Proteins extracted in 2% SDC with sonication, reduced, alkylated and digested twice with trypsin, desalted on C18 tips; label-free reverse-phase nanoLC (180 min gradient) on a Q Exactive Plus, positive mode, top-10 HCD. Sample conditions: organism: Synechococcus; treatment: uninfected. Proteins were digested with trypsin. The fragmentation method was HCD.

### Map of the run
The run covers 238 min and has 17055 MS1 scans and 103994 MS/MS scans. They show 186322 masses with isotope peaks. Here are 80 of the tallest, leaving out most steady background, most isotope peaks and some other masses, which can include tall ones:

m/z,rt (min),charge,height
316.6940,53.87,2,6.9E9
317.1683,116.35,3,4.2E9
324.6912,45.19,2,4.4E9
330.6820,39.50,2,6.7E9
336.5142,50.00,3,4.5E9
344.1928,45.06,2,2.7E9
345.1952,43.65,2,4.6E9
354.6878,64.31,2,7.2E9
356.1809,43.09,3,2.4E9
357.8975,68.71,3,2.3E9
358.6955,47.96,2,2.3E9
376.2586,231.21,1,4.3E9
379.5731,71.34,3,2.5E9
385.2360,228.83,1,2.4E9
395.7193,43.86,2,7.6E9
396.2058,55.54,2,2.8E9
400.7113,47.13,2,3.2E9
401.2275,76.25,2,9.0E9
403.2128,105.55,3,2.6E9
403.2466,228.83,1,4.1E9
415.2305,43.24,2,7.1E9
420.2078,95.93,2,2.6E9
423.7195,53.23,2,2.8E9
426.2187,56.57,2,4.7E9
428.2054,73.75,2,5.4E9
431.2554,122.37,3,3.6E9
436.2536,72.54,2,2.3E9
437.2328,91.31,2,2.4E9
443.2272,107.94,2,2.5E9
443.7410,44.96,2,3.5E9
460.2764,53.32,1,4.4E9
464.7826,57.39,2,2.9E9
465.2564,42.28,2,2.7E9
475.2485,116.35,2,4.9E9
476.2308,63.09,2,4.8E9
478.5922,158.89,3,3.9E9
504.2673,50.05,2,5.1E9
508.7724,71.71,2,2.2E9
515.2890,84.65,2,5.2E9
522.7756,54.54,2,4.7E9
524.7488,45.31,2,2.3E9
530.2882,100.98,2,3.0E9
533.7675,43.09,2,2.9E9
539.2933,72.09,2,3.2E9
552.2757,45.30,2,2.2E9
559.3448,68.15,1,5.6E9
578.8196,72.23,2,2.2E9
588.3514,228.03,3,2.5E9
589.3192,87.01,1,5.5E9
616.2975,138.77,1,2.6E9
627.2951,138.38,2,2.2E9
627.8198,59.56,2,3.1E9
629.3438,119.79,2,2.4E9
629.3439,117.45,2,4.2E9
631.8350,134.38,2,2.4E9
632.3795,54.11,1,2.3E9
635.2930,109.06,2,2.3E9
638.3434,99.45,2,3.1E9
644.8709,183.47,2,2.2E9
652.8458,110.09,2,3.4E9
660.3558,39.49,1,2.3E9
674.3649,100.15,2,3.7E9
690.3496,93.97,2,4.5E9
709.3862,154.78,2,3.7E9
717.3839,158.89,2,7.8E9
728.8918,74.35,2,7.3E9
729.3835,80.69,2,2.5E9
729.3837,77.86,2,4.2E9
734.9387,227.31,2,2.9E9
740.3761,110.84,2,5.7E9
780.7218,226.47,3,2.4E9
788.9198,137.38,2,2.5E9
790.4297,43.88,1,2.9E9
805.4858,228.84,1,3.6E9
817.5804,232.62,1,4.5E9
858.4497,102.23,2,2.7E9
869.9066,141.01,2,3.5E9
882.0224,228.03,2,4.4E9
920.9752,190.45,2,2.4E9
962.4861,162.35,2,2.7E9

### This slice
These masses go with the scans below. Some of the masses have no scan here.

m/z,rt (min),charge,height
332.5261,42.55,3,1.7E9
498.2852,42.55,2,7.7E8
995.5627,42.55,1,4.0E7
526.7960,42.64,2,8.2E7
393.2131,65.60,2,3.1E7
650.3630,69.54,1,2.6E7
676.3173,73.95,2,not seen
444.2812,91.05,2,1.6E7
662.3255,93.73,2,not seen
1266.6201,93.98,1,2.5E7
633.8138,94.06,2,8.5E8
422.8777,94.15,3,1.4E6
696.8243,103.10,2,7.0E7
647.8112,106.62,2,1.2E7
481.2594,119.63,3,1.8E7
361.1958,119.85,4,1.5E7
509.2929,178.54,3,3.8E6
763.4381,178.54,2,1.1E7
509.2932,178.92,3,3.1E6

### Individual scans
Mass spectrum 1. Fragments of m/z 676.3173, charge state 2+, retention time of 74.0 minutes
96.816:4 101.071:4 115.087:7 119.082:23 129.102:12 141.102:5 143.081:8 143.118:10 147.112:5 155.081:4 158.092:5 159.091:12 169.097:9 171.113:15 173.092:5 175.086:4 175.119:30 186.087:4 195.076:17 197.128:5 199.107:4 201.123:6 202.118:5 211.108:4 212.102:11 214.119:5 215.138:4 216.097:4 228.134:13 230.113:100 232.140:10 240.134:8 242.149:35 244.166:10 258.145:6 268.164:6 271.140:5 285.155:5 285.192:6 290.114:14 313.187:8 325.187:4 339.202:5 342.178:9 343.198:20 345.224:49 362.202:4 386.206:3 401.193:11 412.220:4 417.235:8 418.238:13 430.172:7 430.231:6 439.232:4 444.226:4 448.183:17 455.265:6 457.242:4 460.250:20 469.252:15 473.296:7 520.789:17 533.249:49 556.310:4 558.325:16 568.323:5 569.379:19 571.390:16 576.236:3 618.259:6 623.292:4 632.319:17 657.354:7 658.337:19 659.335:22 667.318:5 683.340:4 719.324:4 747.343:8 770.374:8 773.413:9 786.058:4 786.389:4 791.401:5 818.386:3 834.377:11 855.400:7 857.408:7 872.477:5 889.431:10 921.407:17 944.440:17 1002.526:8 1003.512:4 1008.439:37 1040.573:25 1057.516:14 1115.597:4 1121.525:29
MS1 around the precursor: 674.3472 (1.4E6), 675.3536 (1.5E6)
Interpreted peaks: 230.113: b2, 533.249: y5, 1008.439: y10, 175.119: y1, 1121.525: y11, 343.198: b3, 944.440: y10-CH4SO, 921.407: y9, 632.319: y6, 469.252: y5-CH4SO, 834.377: y8, 212.102: b2-H2O, 232.140: y2, 747.343: y7, 770.374: y8-CH4SO, 857.408: y9-CH4SO, 430.231: b4, 568.323: y6-CH4SO, 202.118: a2, 158.092: y1-NH3, 412.220: b4-H2O, 325.187: b3-H2O, 101.071: imm(Q), 719.324: b7, 818.386: b8
Sequence: TQLSSSDVPGM(+15.99)GR with an M+1 precursor
Confidence in the match: tentative, 50%
Next best: TQLSSSDVP(+15.99)GMGR with an M+1 precursor - tentative, 40%
Positional isomers that this scan does not fully resolve.

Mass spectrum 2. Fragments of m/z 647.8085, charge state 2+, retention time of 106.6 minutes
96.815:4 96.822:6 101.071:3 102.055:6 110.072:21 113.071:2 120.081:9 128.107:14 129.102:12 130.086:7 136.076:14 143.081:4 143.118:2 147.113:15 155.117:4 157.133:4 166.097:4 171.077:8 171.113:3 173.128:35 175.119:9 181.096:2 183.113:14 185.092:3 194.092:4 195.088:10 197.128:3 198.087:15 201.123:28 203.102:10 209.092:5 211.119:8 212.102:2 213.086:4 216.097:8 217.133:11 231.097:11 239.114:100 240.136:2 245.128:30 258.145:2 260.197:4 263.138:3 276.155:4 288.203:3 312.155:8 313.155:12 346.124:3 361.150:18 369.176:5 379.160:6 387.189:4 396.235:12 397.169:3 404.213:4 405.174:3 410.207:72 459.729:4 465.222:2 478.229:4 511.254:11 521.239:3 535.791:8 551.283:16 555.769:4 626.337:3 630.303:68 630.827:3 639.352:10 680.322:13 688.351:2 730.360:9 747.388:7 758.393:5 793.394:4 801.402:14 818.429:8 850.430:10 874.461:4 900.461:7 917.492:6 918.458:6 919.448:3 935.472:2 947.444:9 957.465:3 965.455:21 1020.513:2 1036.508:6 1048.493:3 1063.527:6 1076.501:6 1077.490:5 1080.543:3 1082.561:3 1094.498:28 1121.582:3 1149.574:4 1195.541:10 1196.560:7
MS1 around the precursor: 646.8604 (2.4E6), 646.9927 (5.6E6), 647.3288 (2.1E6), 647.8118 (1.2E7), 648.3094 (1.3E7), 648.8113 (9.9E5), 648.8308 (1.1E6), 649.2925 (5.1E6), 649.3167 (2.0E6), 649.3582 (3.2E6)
Interpreted peaks: 173.128: a2, 201.123: b2, 1094.498: y9, 965.455: y8, 551.283: y4, 147.113: y1, 183.113: b2-H2O, 680.322: y5, 129.102: y1-H2O, 1195.541: y10, 850.430: y7, 120.081: imm(F), 947.444: y8-H2O, 312.155: b3-H2O, 130.086: y1-NH3, 102.055: imm(E), 404.213: y3, 387.189: y3-NH3, 276.155: y2, 101.071: imm(Q), 346.124: int TES(+27.99), 405.174: int EFQ, 258.145: y2-H2O
Sequence: VTES(+27.99)GLEFQEK
Confidence in the match: fairly confident, 90%
Next best: none

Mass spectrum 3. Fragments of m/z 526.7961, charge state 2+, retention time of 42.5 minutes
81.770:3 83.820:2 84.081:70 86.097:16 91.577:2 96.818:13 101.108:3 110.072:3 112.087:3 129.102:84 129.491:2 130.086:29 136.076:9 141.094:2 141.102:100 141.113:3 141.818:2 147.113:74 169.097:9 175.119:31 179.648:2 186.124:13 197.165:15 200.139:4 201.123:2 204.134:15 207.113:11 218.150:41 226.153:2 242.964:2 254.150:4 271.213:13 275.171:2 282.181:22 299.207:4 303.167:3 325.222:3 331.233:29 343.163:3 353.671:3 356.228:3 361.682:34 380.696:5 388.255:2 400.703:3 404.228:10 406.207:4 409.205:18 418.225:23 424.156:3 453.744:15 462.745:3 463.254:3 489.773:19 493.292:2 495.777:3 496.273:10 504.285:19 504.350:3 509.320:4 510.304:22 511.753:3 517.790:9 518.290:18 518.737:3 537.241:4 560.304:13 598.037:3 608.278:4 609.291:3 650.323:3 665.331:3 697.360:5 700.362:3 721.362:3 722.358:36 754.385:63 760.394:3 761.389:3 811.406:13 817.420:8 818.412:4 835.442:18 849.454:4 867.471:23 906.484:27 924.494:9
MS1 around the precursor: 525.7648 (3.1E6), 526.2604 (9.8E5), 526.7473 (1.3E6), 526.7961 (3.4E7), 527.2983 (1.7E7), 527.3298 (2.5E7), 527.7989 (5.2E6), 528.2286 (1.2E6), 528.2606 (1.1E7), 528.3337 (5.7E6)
Interpreted peaks: 129.102: y1-H2O, 147.113: y1, 84.081: imm(K-NH3), 754.385: y7, 218.150: y2, 722.358: b6, 361.682: b6 2+, 331.233: y3, 130.086: y1-NH3, 906.484: b8, 418.225: b7 2+, 867.471: y8, 282.181: b2-NH3, 835.442: b7, 86.097: imm(L/I), 453.744: b8 2+, 560.304: y5, 271.213: a2, 186.124: b1, 517.790: precursor-H2O 2+, 697.360: y6, 299.207: b2, 849.454: y8-H2O, 818.412: b7-NH3, 200.139: y2-H2O, 101.108: imm(K), 356.228: b3, 110.072: imm(H), 424.156: int GHND, 343.163: int NDL, 493.292: b4, 201.123: y2-NH3
Sequence: (+57.02)-KLGHNDLAK
Confidence in the match: tentative, 55%
Next best: K(+57.02)LGHNDLAK - doubtful, 20%
Positional isomers that this scan does not fully resolve.

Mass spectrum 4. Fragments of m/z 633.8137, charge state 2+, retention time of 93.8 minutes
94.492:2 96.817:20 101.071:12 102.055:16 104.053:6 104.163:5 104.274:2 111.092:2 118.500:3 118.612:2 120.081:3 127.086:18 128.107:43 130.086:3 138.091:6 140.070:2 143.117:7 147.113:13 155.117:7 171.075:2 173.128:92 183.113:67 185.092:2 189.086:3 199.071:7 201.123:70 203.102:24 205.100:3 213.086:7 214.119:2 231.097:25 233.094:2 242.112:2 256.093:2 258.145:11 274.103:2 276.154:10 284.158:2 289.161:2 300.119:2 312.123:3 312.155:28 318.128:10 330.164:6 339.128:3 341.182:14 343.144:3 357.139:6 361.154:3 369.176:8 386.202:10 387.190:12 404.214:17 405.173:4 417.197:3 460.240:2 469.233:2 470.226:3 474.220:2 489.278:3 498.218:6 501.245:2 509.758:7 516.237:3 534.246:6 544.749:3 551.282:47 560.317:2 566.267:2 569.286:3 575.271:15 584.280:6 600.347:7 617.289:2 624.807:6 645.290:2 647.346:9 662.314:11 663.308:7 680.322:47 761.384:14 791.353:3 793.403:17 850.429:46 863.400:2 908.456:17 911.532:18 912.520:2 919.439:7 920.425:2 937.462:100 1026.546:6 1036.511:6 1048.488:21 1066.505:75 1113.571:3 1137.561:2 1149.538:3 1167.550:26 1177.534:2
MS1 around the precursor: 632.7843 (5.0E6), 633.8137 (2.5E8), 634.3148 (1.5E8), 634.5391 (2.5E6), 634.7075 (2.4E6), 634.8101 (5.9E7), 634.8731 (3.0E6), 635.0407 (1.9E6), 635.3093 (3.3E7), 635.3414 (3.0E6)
Compared with scan 2, the neutral mass is about 27.99 Da lighter. The peaks in common include scan 2's b2, y1, y2, y3, y4, y5 and y7. Shifted by that mass: that scan's y8 to 937.462, y9 to 1066.505, y10 to 1167.550.
Interpreted peaks: 937.462: y8, 173.128: a2, 1066.505: y9, 201.123: b2, 183.113: b2-H2O, 680.322: y5, 551.282: y4, 850.429: y7, 312.155: b3-H2O, 1167.550: y10, 231.097: int TE, 203.102: int TE-CO, 1048.488: y9-H2O, 404.214: y3, 793.403: y6, 102.055: imm(E), 575.271: y10-H2O 2+, 147.113: y1, 387.190: y3-NH3, 101.071: imm(Q), 258.145: y2-H2O, 662.314: y5-H2O, 276.154: y2, 318.128: int TES, 386.202: y3-H2O, 213.086: int TE-H2O, 584.280: y10 2+, 330.164: b3, 624.807: precursor-H2O 2+, 405.173: int EFQ, 1149.538: y10-H2O, 120.081: imm(F), 417.197: b4, 569.286: b6-H2O, 130.086: y1-NH3, 920.425: y8-NH3, 300.119: int TES-H2O, 274.103: int ESG, 469.233: y8 2+, 474.220: b5, 256.093: int ESG-H2O
Sequence: VTESGLEFQEK
Confidence in the match: confident, 99%
Next best: none

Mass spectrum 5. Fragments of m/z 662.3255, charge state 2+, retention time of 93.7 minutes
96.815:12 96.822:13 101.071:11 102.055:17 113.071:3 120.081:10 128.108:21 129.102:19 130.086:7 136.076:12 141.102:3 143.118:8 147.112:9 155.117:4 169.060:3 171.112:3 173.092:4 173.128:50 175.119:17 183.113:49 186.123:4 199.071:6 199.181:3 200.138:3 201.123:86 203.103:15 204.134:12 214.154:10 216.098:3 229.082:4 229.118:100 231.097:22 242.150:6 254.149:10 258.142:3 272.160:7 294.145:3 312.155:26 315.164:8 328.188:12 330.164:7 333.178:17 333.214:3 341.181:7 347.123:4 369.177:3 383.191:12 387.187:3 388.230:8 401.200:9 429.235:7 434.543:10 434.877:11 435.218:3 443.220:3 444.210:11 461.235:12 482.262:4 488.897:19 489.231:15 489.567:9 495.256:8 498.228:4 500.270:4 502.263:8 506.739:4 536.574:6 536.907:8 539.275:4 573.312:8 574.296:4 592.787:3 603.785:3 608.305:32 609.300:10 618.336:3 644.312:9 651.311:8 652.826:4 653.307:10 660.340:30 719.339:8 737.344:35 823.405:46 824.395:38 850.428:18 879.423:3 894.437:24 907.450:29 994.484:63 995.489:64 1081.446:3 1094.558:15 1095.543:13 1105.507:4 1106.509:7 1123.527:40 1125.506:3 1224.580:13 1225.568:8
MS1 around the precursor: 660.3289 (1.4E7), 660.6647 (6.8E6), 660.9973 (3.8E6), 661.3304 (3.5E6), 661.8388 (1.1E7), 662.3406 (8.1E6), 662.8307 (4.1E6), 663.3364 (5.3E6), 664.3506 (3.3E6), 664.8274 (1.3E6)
Relative to scan 4, this peptide measures about 57.02 Da heavier. Recurring here: scan 4's b2, b3 and y1. Moved by the same mass: that scan's y2 to 333.178, y3 to 461.235, y4 to 608.305, y5 to 737.344, y6 to 850.428.
Interpreted peaks: 201.123: b2, 995.489: y8 M+1, 994.484: y8, 173.128: a2, 183.113: b2-H2O, 1123.527: y9, 737.344: y5, 608.305: y4, 907.450: y7, 312.155: b3-H2O, 231.097: int TE, 129.102: y1-H2O, 850.428: y6, 102.055: imm(E), 333.178: y2, 203.103: int TE-CO, 489.231: y8-NH3 2+, 1224.580: y10, 461.235: y3, 444.210: y3-NH3, 101.071: imm(Q), 120.081: imm(F), 147.112: y1, 315.164: y2-H2O, 143.118: int GL-CO, 719.339: y5-H2O, 1106.509: y9-NH3, 330.164: b3, 130.086: y1-NH3, 1105.507: y9-H2O, 369.177: y5 2+, 603.785: y10-H2O 2+, 443.220: y3-H2O, 171.112: int GL, 387.187: int ESGL
Sequence: VTESGLEFQE(+57.02)K
Confidence in the match: leaning, 75%
Next best: none

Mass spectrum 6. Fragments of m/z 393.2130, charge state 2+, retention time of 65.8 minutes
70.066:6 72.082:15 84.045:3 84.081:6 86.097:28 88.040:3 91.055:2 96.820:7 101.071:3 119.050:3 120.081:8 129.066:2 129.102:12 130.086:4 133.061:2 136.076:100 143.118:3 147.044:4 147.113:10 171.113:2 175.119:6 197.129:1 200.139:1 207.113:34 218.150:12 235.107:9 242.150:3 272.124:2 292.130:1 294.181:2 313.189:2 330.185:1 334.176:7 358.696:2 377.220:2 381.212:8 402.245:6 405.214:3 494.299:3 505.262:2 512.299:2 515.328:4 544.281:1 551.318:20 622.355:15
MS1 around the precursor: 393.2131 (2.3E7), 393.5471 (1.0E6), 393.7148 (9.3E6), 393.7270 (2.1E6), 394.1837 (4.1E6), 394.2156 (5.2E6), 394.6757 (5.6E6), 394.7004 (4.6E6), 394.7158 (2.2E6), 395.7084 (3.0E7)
Interpreted peaks: 136.076: imm(Y), 207.113: a2, 86.097: imm(L/I), 551.318: y5, 622.355: y6, 129.102: y1-H2O, 218.150: y2, 147.113: y1, 235.107: b2, 381.212: y3, 334.176: int GLY, 84.081: imm(K-NH3), 130.086: y1-NH3, 405.214: b4, 242.150: int AGL, 101.071: int AG-CO, 143.118: int GL-CO, 494.299: y4, 171.113: int GL, 129.066: int AG, 377.220: a4, 292.130: b3, 200.139: y2-H2O
Sequence: YAGLYAK
Confidence in the match: confident, 99%
Next best: none

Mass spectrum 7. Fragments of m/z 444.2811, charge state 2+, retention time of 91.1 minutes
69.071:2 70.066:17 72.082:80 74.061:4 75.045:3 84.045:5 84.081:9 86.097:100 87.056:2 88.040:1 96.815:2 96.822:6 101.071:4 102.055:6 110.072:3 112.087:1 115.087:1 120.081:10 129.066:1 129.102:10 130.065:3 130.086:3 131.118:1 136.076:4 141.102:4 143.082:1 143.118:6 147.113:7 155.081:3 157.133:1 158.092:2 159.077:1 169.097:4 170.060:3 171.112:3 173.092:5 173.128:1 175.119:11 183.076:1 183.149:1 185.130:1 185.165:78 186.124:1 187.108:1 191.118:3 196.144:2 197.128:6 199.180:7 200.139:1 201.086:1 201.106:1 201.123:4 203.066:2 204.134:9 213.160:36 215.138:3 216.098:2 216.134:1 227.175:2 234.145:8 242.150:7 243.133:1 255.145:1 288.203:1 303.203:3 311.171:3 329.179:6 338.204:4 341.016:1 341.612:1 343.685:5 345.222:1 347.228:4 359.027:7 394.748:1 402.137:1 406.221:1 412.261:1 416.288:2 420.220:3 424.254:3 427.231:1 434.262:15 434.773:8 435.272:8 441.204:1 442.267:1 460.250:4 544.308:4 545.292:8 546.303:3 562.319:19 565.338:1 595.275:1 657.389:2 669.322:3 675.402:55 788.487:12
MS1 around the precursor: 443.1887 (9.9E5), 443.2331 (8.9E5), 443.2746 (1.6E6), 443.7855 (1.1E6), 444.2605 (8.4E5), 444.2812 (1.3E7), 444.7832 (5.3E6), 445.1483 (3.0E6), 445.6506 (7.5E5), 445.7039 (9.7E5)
Interpreted peaks: 86.097: imm(L/I), 72.082: imm(V), 185.165: a2, 675.402: y6, 213.160: b2, 562.319: y5, 434.262: y4, 788.487: y7, 129.102: y1-H2O, 84.081: imm(K-NH3), 234.145: y2, 435.272: precursor-H2O 2+, 545.292: y5-NH3, 242.150: int IQ, 147.113: y1, 199.180: int LI-CO, 329.179: int IQS, 84.045: imm(Q-NH3), 201.123: int SL, 101.071: imm(Q), 338.204: y6 2+, 544.308: y5-H2O, 347.228: y3, 130.086: y1-NH3, 311.171: int IQS-H2O, 657.389: y6-H2O, 227.175: int LI, 216.098: int QS, 216.134: y2-H2O, 442.267: int LIQS, 394.748: y7 2+, 173.128: int SL-CO
Sequence: VLIQSLSK
Confidence in the match: confident, 99%
Next best: none

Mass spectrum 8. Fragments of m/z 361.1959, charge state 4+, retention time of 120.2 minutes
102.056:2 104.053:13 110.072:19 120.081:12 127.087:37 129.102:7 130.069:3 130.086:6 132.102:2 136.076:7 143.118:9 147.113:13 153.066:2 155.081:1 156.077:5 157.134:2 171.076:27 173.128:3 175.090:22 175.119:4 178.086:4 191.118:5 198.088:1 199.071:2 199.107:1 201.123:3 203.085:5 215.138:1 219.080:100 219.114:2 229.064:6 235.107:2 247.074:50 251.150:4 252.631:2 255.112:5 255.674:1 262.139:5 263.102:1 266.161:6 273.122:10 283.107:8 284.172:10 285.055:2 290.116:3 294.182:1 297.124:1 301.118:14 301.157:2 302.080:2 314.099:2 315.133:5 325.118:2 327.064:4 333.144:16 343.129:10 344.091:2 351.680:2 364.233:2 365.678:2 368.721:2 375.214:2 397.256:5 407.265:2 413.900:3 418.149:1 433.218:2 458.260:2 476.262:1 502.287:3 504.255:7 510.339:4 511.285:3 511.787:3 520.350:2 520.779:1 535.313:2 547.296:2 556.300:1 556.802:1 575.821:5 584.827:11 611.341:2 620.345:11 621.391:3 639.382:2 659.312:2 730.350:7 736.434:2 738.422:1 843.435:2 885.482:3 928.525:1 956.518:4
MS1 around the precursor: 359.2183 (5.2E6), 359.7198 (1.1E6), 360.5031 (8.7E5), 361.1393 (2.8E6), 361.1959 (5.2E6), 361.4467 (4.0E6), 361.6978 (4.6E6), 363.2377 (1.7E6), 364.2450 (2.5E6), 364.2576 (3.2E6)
Interpreted peaks: 175.090: a2, 110.072: imm(H), 104.053: imm(M), 147.113: y1, 120.081: imm(F), 620.345: y10 2+, 584.827: y9 2+, 284.172: y2, 129.102: y1-H2O, 504.255: int AFRE, 266.161: y2-H2O, 130.086: y1-NH3, 575.821: y9-H2O 2+, 397.256: y3, 203.085: b2, 510.339: y4, 502.287: y8-H2O 2+, 413.900: y10 3+, 611.341: y10-H2O 2+, 364.233: int LLH, 375.214: int AFR, 368.721: y6 2+, 639.382: y5, 433.218: int FRE, 736.434: y6, 102.056: imm(E), 255.674: y4 2+
Sequence: AMAFREPELLHK
Confidence in the match: confident, 99%
Next best: none

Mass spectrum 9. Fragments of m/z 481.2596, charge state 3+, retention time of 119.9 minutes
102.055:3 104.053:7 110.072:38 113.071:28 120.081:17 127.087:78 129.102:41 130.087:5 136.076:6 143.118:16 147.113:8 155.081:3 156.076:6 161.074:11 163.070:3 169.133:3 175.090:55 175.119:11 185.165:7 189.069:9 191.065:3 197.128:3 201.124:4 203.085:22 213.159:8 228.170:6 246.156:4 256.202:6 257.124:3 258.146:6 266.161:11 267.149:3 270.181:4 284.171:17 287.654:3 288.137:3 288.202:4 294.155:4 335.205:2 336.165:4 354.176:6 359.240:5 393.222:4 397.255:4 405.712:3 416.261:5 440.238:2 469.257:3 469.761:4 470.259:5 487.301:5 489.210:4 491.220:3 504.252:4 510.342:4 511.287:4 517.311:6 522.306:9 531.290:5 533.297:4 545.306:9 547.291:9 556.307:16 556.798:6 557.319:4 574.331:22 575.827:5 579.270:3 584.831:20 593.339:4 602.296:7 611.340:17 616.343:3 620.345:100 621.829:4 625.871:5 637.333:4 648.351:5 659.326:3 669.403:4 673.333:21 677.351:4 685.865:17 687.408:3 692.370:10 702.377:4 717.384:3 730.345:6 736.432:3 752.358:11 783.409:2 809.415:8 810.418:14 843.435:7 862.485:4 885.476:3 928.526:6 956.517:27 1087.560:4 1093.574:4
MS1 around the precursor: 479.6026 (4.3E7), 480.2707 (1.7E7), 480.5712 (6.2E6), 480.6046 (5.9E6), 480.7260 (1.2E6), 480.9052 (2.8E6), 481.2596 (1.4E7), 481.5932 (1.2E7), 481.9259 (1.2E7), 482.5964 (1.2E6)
Same neutral mass as scan 8, at another charge and at about the same time. Shared peaks include scan 8's b2, y1, y2, y3, y4, y6, y9 2+ and y10 2+.
Interpreted peaks: 620.345: y10 2+, 175.090: a2, 129.102: y1-H2O, 110.072: imm(H), 203.085: b2, 584.831: y9 2+, 685.865: y11 2+, 120.081: imm(F), 611.340: y10-H2O 2+, 284.171: y2, 266.161: y2-H2O, 147.113: y1, 104.053: imm(M), 130.087: y1-NH3, 575.827: y9-H2O 2+, 677.351: y11-NH3 2+, 511.287: y8 2+, 510.342: y4, 397.255: y3, 102.055: imm(E), 736.432: y6
Sequence: AMAFREPELLHK
Confidence in the match: confident, 99%
Next best: none

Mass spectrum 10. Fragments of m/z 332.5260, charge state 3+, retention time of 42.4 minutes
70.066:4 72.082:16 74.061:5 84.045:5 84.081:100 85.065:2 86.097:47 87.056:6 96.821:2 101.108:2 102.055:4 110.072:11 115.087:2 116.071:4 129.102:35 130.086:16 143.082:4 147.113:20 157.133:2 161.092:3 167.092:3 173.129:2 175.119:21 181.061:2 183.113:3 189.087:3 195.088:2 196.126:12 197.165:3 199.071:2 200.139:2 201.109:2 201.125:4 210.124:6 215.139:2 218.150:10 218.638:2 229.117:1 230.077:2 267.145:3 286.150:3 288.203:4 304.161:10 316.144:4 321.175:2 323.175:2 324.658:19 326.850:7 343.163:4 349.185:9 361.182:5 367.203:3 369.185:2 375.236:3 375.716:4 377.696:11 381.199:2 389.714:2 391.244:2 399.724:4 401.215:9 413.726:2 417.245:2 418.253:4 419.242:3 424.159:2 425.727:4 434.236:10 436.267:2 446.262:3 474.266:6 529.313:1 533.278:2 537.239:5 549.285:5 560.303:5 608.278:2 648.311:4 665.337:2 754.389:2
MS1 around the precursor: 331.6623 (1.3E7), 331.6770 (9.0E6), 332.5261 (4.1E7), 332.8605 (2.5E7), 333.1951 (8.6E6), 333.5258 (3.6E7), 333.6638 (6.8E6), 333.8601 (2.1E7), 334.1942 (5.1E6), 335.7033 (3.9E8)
Interpreted peaks: 84.081: imm(K-NH3), 86.097: imm(L/I), 129.102: y1-H2O, 147.113: y1, 324.658: b6-NH3 2+, 130.086: y1-NH3, 377.696: y7 2+, 110.072: imm(H), 218.150: y2, 434.236: y8 2+, 349.185: y6 2+, 326.850: precursor-NH3 3+, 210.124: b4-NH3 2+, 87.056: imm(N), 74.061: y1 2+, 560.303: y5, 425.727: y8-NH3 2+, 201.125: y2-NH3, 648.311: b6-NH3, 418.253: b4-H2O, 343.163: int NDL, 446.262: y4, 419.242: b4-NH3, 267.145: b5-NH3 2+, 218.638: b4 2+, 369.185: y7-NH3 2+, 424.159: int GHND, 381.199: b7-NH3 2+, 665.337: b6, 389.714: b7 2+, 754.389: y7, 436.267: b4, 101.108: a1, 533.278: b5-NH3, 200.139: y2-H2O
Sequence: KLGHNDLAK
Confidence in the match: confident, 99%
Next best: none

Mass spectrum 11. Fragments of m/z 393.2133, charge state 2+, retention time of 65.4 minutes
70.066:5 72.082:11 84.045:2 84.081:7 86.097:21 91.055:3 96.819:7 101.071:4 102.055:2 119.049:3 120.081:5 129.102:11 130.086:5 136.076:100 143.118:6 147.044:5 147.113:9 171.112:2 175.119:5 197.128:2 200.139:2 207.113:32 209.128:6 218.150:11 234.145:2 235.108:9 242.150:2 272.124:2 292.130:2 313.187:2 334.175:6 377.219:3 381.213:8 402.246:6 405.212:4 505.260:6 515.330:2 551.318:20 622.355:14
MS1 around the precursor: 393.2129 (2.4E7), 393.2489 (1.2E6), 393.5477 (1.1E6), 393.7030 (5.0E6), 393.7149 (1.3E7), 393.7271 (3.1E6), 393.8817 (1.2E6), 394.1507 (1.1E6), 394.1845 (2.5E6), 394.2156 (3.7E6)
The same precursor as scan 6 and at about the same time. Shared peaks include scan 6's b2, b3, b4, y1, y2, y3, y5 and y6.
Interpreted peaks: 136.076: imm(Y), 207.113: a2, 86.097: imm(L/I), 551.318: y5, 622.355: y6, 218.150: y2, 129.102: y1-H2O, 235.108: b2, 147.113: y1, 381.213: y3, 84.081: imm(K-NH3), 334.175: int GLY, 143.118: int GL-CO, 130.086: y1-NH3, 405.212: b4, 377.219: a4, 171.112: int GL, 292.130: b3, 200.139: y2-H2O, 242.150: int AGL
Sequence: YAGLYAK
Confidence in the match: confident, 99%
Next best: none

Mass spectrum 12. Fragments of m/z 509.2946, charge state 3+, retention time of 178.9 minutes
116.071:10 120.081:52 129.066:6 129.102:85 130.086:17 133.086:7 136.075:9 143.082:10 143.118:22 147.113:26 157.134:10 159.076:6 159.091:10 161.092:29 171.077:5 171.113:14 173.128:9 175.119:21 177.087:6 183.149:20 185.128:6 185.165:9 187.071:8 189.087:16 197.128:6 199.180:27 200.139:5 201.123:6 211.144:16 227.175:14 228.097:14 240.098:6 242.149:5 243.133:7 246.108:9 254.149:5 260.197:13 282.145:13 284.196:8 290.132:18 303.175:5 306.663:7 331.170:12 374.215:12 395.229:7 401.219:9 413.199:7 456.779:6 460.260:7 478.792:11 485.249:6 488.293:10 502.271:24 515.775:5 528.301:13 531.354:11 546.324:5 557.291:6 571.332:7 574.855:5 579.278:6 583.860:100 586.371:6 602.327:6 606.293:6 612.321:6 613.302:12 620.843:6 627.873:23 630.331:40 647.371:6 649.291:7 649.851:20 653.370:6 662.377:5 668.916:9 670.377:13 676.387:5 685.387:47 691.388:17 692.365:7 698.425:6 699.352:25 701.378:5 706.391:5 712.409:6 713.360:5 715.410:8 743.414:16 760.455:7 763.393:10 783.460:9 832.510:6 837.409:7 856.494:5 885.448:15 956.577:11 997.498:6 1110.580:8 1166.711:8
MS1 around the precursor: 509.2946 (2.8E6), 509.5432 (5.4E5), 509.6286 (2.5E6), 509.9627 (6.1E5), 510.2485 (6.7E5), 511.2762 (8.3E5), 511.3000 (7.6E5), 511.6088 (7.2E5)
Interpreted peaks: 630.331: y5, 199.180: a2, 502.271: y4, 175.119: y1, 743.414: y6, 227.175: b2, 670.377: b7, 374.215: y3, 613.302: y5-NH3, 783.460: b8, 284.196: b3, 485.249: y4-NH3, 303.175: y2, 856.494: y7
Sequence: LLGLSGELLQQAQR
Confidence in the match: confident, 99%
Next best: none

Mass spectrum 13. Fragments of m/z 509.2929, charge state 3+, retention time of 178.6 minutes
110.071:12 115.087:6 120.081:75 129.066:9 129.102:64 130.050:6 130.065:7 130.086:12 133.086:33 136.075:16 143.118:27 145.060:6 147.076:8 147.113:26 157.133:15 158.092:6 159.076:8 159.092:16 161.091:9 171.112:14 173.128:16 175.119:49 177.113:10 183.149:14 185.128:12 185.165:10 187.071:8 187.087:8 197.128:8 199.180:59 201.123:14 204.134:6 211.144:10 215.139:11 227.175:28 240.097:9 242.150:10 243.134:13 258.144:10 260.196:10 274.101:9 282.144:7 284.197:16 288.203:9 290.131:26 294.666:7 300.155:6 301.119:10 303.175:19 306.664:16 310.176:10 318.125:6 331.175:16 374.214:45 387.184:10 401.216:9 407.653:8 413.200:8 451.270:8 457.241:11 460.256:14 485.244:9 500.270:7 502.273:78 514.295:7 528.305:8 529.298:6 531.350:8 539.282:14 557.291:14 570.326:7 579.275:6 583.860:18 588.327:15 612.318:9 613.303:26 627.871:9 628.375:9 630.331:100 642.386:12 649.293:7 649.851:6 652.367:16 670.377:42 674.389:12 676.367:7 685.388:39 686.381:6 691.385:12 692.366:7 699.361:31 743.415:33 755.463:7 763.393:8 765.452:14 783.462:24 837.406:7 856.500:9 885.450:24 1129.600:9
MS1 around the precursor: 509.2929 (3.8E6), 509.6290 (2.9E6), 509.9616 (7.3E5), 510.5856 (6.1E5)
The same precursor as scan 12 and at about the same time. The peaks in common include that scan's b8, y1, y2, y3, y4, y5, y6 and y7.
Interpreted peaks: 630.331: y5, 502.273: y4, 199.180: a2, 175.119: y1, 374.214: y3, 670.377: b7, 743.415: y6, 227.175: b2, 613.303: y5-NH3, 783.462: b8, 303.175: y2, 284.197: b3, 652.367: b7-H2O, 765.452: b8-H2O, 642.386: a7, 258.144: int GLS, 856.500: y7, 485.244: y4-NH3, 1129.600: y10, 274.101: int SGE, 755.463: a8, 282.144: int GEL-H2O, 158.092: y1-NH3, 300.155: int GEL
Sequence: LLGLSGELLQQAQR
Confidence in the match: confident, 99%
Next best: none

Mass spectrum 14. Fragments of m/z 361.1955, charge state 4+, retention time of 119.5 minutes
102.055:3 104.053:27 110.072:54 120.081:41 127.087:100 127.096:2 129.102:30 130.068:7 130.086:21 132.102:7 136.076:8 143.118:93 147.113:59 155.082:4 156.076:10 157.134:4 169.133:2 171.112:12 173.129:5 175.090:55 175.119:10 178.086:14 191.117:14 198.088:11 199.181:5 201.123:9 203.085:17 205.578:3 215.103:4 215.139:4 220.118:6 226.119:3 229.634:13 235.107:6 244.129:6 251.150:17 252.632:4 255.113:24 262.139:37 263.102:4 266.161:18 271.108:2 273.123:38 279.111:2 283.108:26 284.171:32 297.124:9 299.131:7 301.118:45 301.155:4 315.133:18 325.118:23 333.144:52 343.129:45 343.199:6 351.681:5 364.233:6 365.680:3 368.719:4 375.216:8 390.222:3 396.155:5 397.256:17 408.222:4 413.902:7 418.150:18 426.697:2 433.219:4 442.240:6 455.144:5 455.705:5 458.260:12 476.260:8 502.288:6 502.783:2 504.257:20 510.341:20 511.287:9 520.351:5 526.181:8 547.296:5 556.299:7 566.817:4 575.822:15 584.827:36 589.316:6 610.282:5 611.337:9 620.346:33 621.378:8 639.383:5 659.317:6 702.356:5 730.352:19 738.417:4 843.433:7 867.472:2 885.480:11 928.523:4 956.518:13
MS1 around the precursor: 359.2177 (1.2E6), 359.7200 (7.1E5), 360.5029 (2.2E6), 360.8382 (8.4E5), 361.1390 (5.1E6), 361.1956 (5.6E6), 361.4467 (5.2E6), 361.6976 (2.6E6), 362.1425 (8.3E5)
Same precursor as scan 8. The peaks in common include scan 8's y2, y3, y4, y5, y6 2+, y9 2+, y10 2+ and y10 3+.
Interpreted peaks: 147.113: y1, 175.090: a2, 110.072: imm(H), 120.081: imm(F), 584.827: y9 2+, 620.346: y10 2+, 284.171: y2, 129.102: y1-H2O, 104.053: imm(M), 130.086: y1-NH3, 504.257: int AFRE, 510.341: y4, 266.161: y2-H2O, 397.256: y3, 203.085: b2, 575.822: y9-H2O 2+, 611.337: y10-H2O 2+, 375.216: int AFR, 413.902: y10 3+, 502.288: y8-H2O 2+, 364.233: int LLH, 639.383: y5, 433.219: int FRE, 368.719: y6 2+, 390.222: y9 3+, 102.055: imm(E), 502.783: y8-NH3 2+
Sequence: AMAFREPELLHK
Confidence in the match: confident, 99%
Next best: none

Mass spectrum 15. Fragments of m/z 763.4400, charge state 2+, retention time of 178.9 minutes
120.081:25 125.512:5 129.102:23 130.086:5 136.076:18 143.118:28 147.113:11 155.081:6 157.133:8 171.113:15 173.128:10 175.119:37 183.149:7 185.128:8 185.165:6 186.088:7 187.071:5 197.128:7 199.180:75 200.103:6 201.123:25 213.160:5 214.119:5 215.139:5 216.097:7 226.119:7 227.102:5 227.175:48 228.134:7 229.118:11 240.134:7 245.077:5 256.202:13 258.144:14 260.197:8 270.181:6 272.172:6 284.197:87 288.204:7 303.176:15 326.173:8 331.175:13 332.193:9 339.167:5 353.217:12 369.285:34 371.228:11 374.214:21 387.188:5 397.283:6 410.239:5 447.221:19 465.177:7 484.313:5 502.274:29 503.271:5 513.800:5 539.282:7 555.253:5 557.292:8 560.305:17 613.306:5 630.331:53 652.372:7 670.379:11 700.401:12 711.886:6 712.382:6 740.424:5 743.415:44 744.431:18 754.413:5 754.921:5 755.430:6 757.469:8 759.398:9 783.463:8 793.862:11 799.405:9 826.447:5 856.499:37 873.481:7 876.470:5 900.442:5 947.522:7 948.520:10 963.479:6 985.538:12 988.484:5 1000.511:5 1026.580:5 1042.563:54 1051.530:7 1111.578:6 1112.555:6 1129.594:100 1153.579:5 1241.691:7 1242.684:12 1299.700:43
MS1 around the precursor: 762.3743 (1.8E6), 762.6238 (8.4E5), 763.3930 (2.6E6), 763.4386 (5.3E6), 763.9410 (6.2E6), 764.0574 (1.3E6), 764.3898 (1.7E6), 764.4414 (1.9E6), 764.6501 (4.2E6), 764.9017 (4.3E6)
Same neutral mass as scan 12, at another charge and at about the same time. Recurring here: scan 12's b8, y1, y2, y3, y4, y5, y6 and y7.
Interpreted peaks: 1129.594: y10, 284.197: b3, 199.180: a2, 1042.563: y9, 630.331: y5, 227.175: b2, 743.415: y6, 1299.700: y12, 856.499: y7, 175.119: y1, 369.285: a4, 502.274: y4, 143.118: int LG-CO, 201.123: int LS, 374.214: y3, 171.113: int LG, 303.176: y2, 258.144: int GLS, 256.202: a3, 1242.684: y11, 985.538: y8, 670.379: b7, 371.228: int LGLS, 173.128: int LS-CO, 783.463: b8, 240.134: int GLS-H2O, 652.372: b7-H2O, 397.283: b4, 200.103: int QA, 1111.578: y10-H2O, 613.306: y5-NH3, 387.188: int LSGE, 754.921: precursor-NH3 2+, 484.313: b5, 187.071: int GE
Sequence: LLGLSGELLQQAQR
Confidence in the match: confident, 99%
Next best: none

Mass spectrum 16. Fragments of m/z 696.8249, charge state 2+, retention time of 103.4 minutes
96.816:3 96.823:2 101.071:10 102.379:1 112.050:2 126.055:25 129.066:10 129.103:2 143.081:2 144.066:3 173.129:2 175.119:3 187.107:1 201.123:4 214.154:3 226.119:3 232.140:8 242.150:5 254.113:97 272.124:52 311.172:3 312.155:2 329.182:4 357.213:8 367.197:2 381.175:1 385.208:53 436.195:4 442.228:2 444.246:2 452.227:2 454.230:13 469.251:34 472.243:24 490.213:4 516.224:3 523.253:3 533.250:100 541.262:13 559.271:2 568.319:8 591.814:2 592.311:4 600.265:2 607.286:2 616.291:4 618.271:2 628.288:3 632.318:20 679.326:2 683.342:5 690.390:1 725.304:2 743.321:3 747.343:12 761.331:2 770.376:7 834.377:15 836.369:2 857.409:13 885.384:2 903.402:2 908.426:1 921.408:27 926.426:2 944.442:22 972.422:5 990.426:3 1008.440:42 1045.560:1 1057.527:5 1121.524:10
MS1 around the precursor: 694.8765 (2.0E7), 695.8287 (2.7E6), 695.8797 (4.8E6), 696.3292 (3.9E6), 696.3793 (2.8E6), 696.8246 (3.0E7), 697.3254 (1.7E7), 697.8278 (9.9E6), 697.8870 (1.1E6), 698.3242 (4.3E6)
Interpreted peaks: 533.250: y5, 254.113: b2-H2O, 385.208: b3, 272.124: b2, 1008.440: y10, 469.251: y5-CH4SO, 921.408: y9, 472.243: b4, 944.442: y10-CH4SO, 632.318: y6, 834.377: y8, 541.262: b5-H2O, 857.409: y9-CH4SO, 454.230: b4-H2O, 747.343: y7, 101.071: imm(Q), 1121.524: y11, 568.319: y6-CH4SO, 232.140: y2, 357.213: a3, 770.376: y8-CH4SO, 683.342: y7-CH4SO, 1057.527: y11-CH4SO, 242.150: int QL, 201.123: int LS, 329.182: int QLS, 436.195: y4, 616.291: y12-H2O 2+, 311.172: int QLS-H2O, 628.288: b6-H2O, 214.154: int QL-CO, 144.066: b1, 175.119: y1, 743.321: b7-H2O, 516.224: y5-NH3, 990.426: y10-H2O, 312.155: int DVP, 367.197: b3-H2O, 761.331: b7, 559.271: b5, 173.129: int LS-CO, 903.402: y9-H2O, 444.246: a4
Sequence: (+42.01)-TQLSSSDVPGM(+15.99)GR
Confidence in the match: confident, 99%
Next best: none

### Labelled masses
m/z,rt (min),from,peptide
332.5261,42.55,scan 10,KLGHNDLAK
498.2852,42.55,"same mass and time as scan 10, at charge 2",KLGHNDLAK
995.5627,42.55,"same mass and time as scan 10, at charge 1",KLGHNDLAK
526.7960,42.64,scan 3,(+57.02)-KLGHNDLAK (uncertain)
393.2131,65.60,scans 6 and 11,YAGLYAK
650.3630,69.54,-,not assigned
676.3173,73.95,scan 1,TQLSSSDVPGM(+15.99)GR with an M+1 precursor (site uncertain)
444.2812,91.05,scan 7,VLIQSLSK
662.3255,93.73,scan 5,VTESGLEFQE(+57.02)K (uncertain)
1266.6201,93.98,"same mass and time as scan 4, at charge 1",VTESGLEFQEK
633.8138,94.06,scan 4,VTESGLEFQEK
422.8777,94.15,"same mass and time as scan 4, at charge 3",VTESGLEFQEK
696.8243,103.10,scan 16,(+42.01)-TQLSSSDVPGM(+15.99)GR
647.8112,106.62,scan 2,VTES(+27.99)GLEFQEK
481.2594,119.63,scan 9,AMAFREPELLHK
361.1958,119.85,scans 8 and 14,AMAFREPELLHK
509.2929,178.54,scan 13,LLGLSGELLQQAQR
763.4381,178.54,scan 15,LLGLSGELLQQAQR
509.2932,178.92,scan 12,LLGLSGELLQQAQR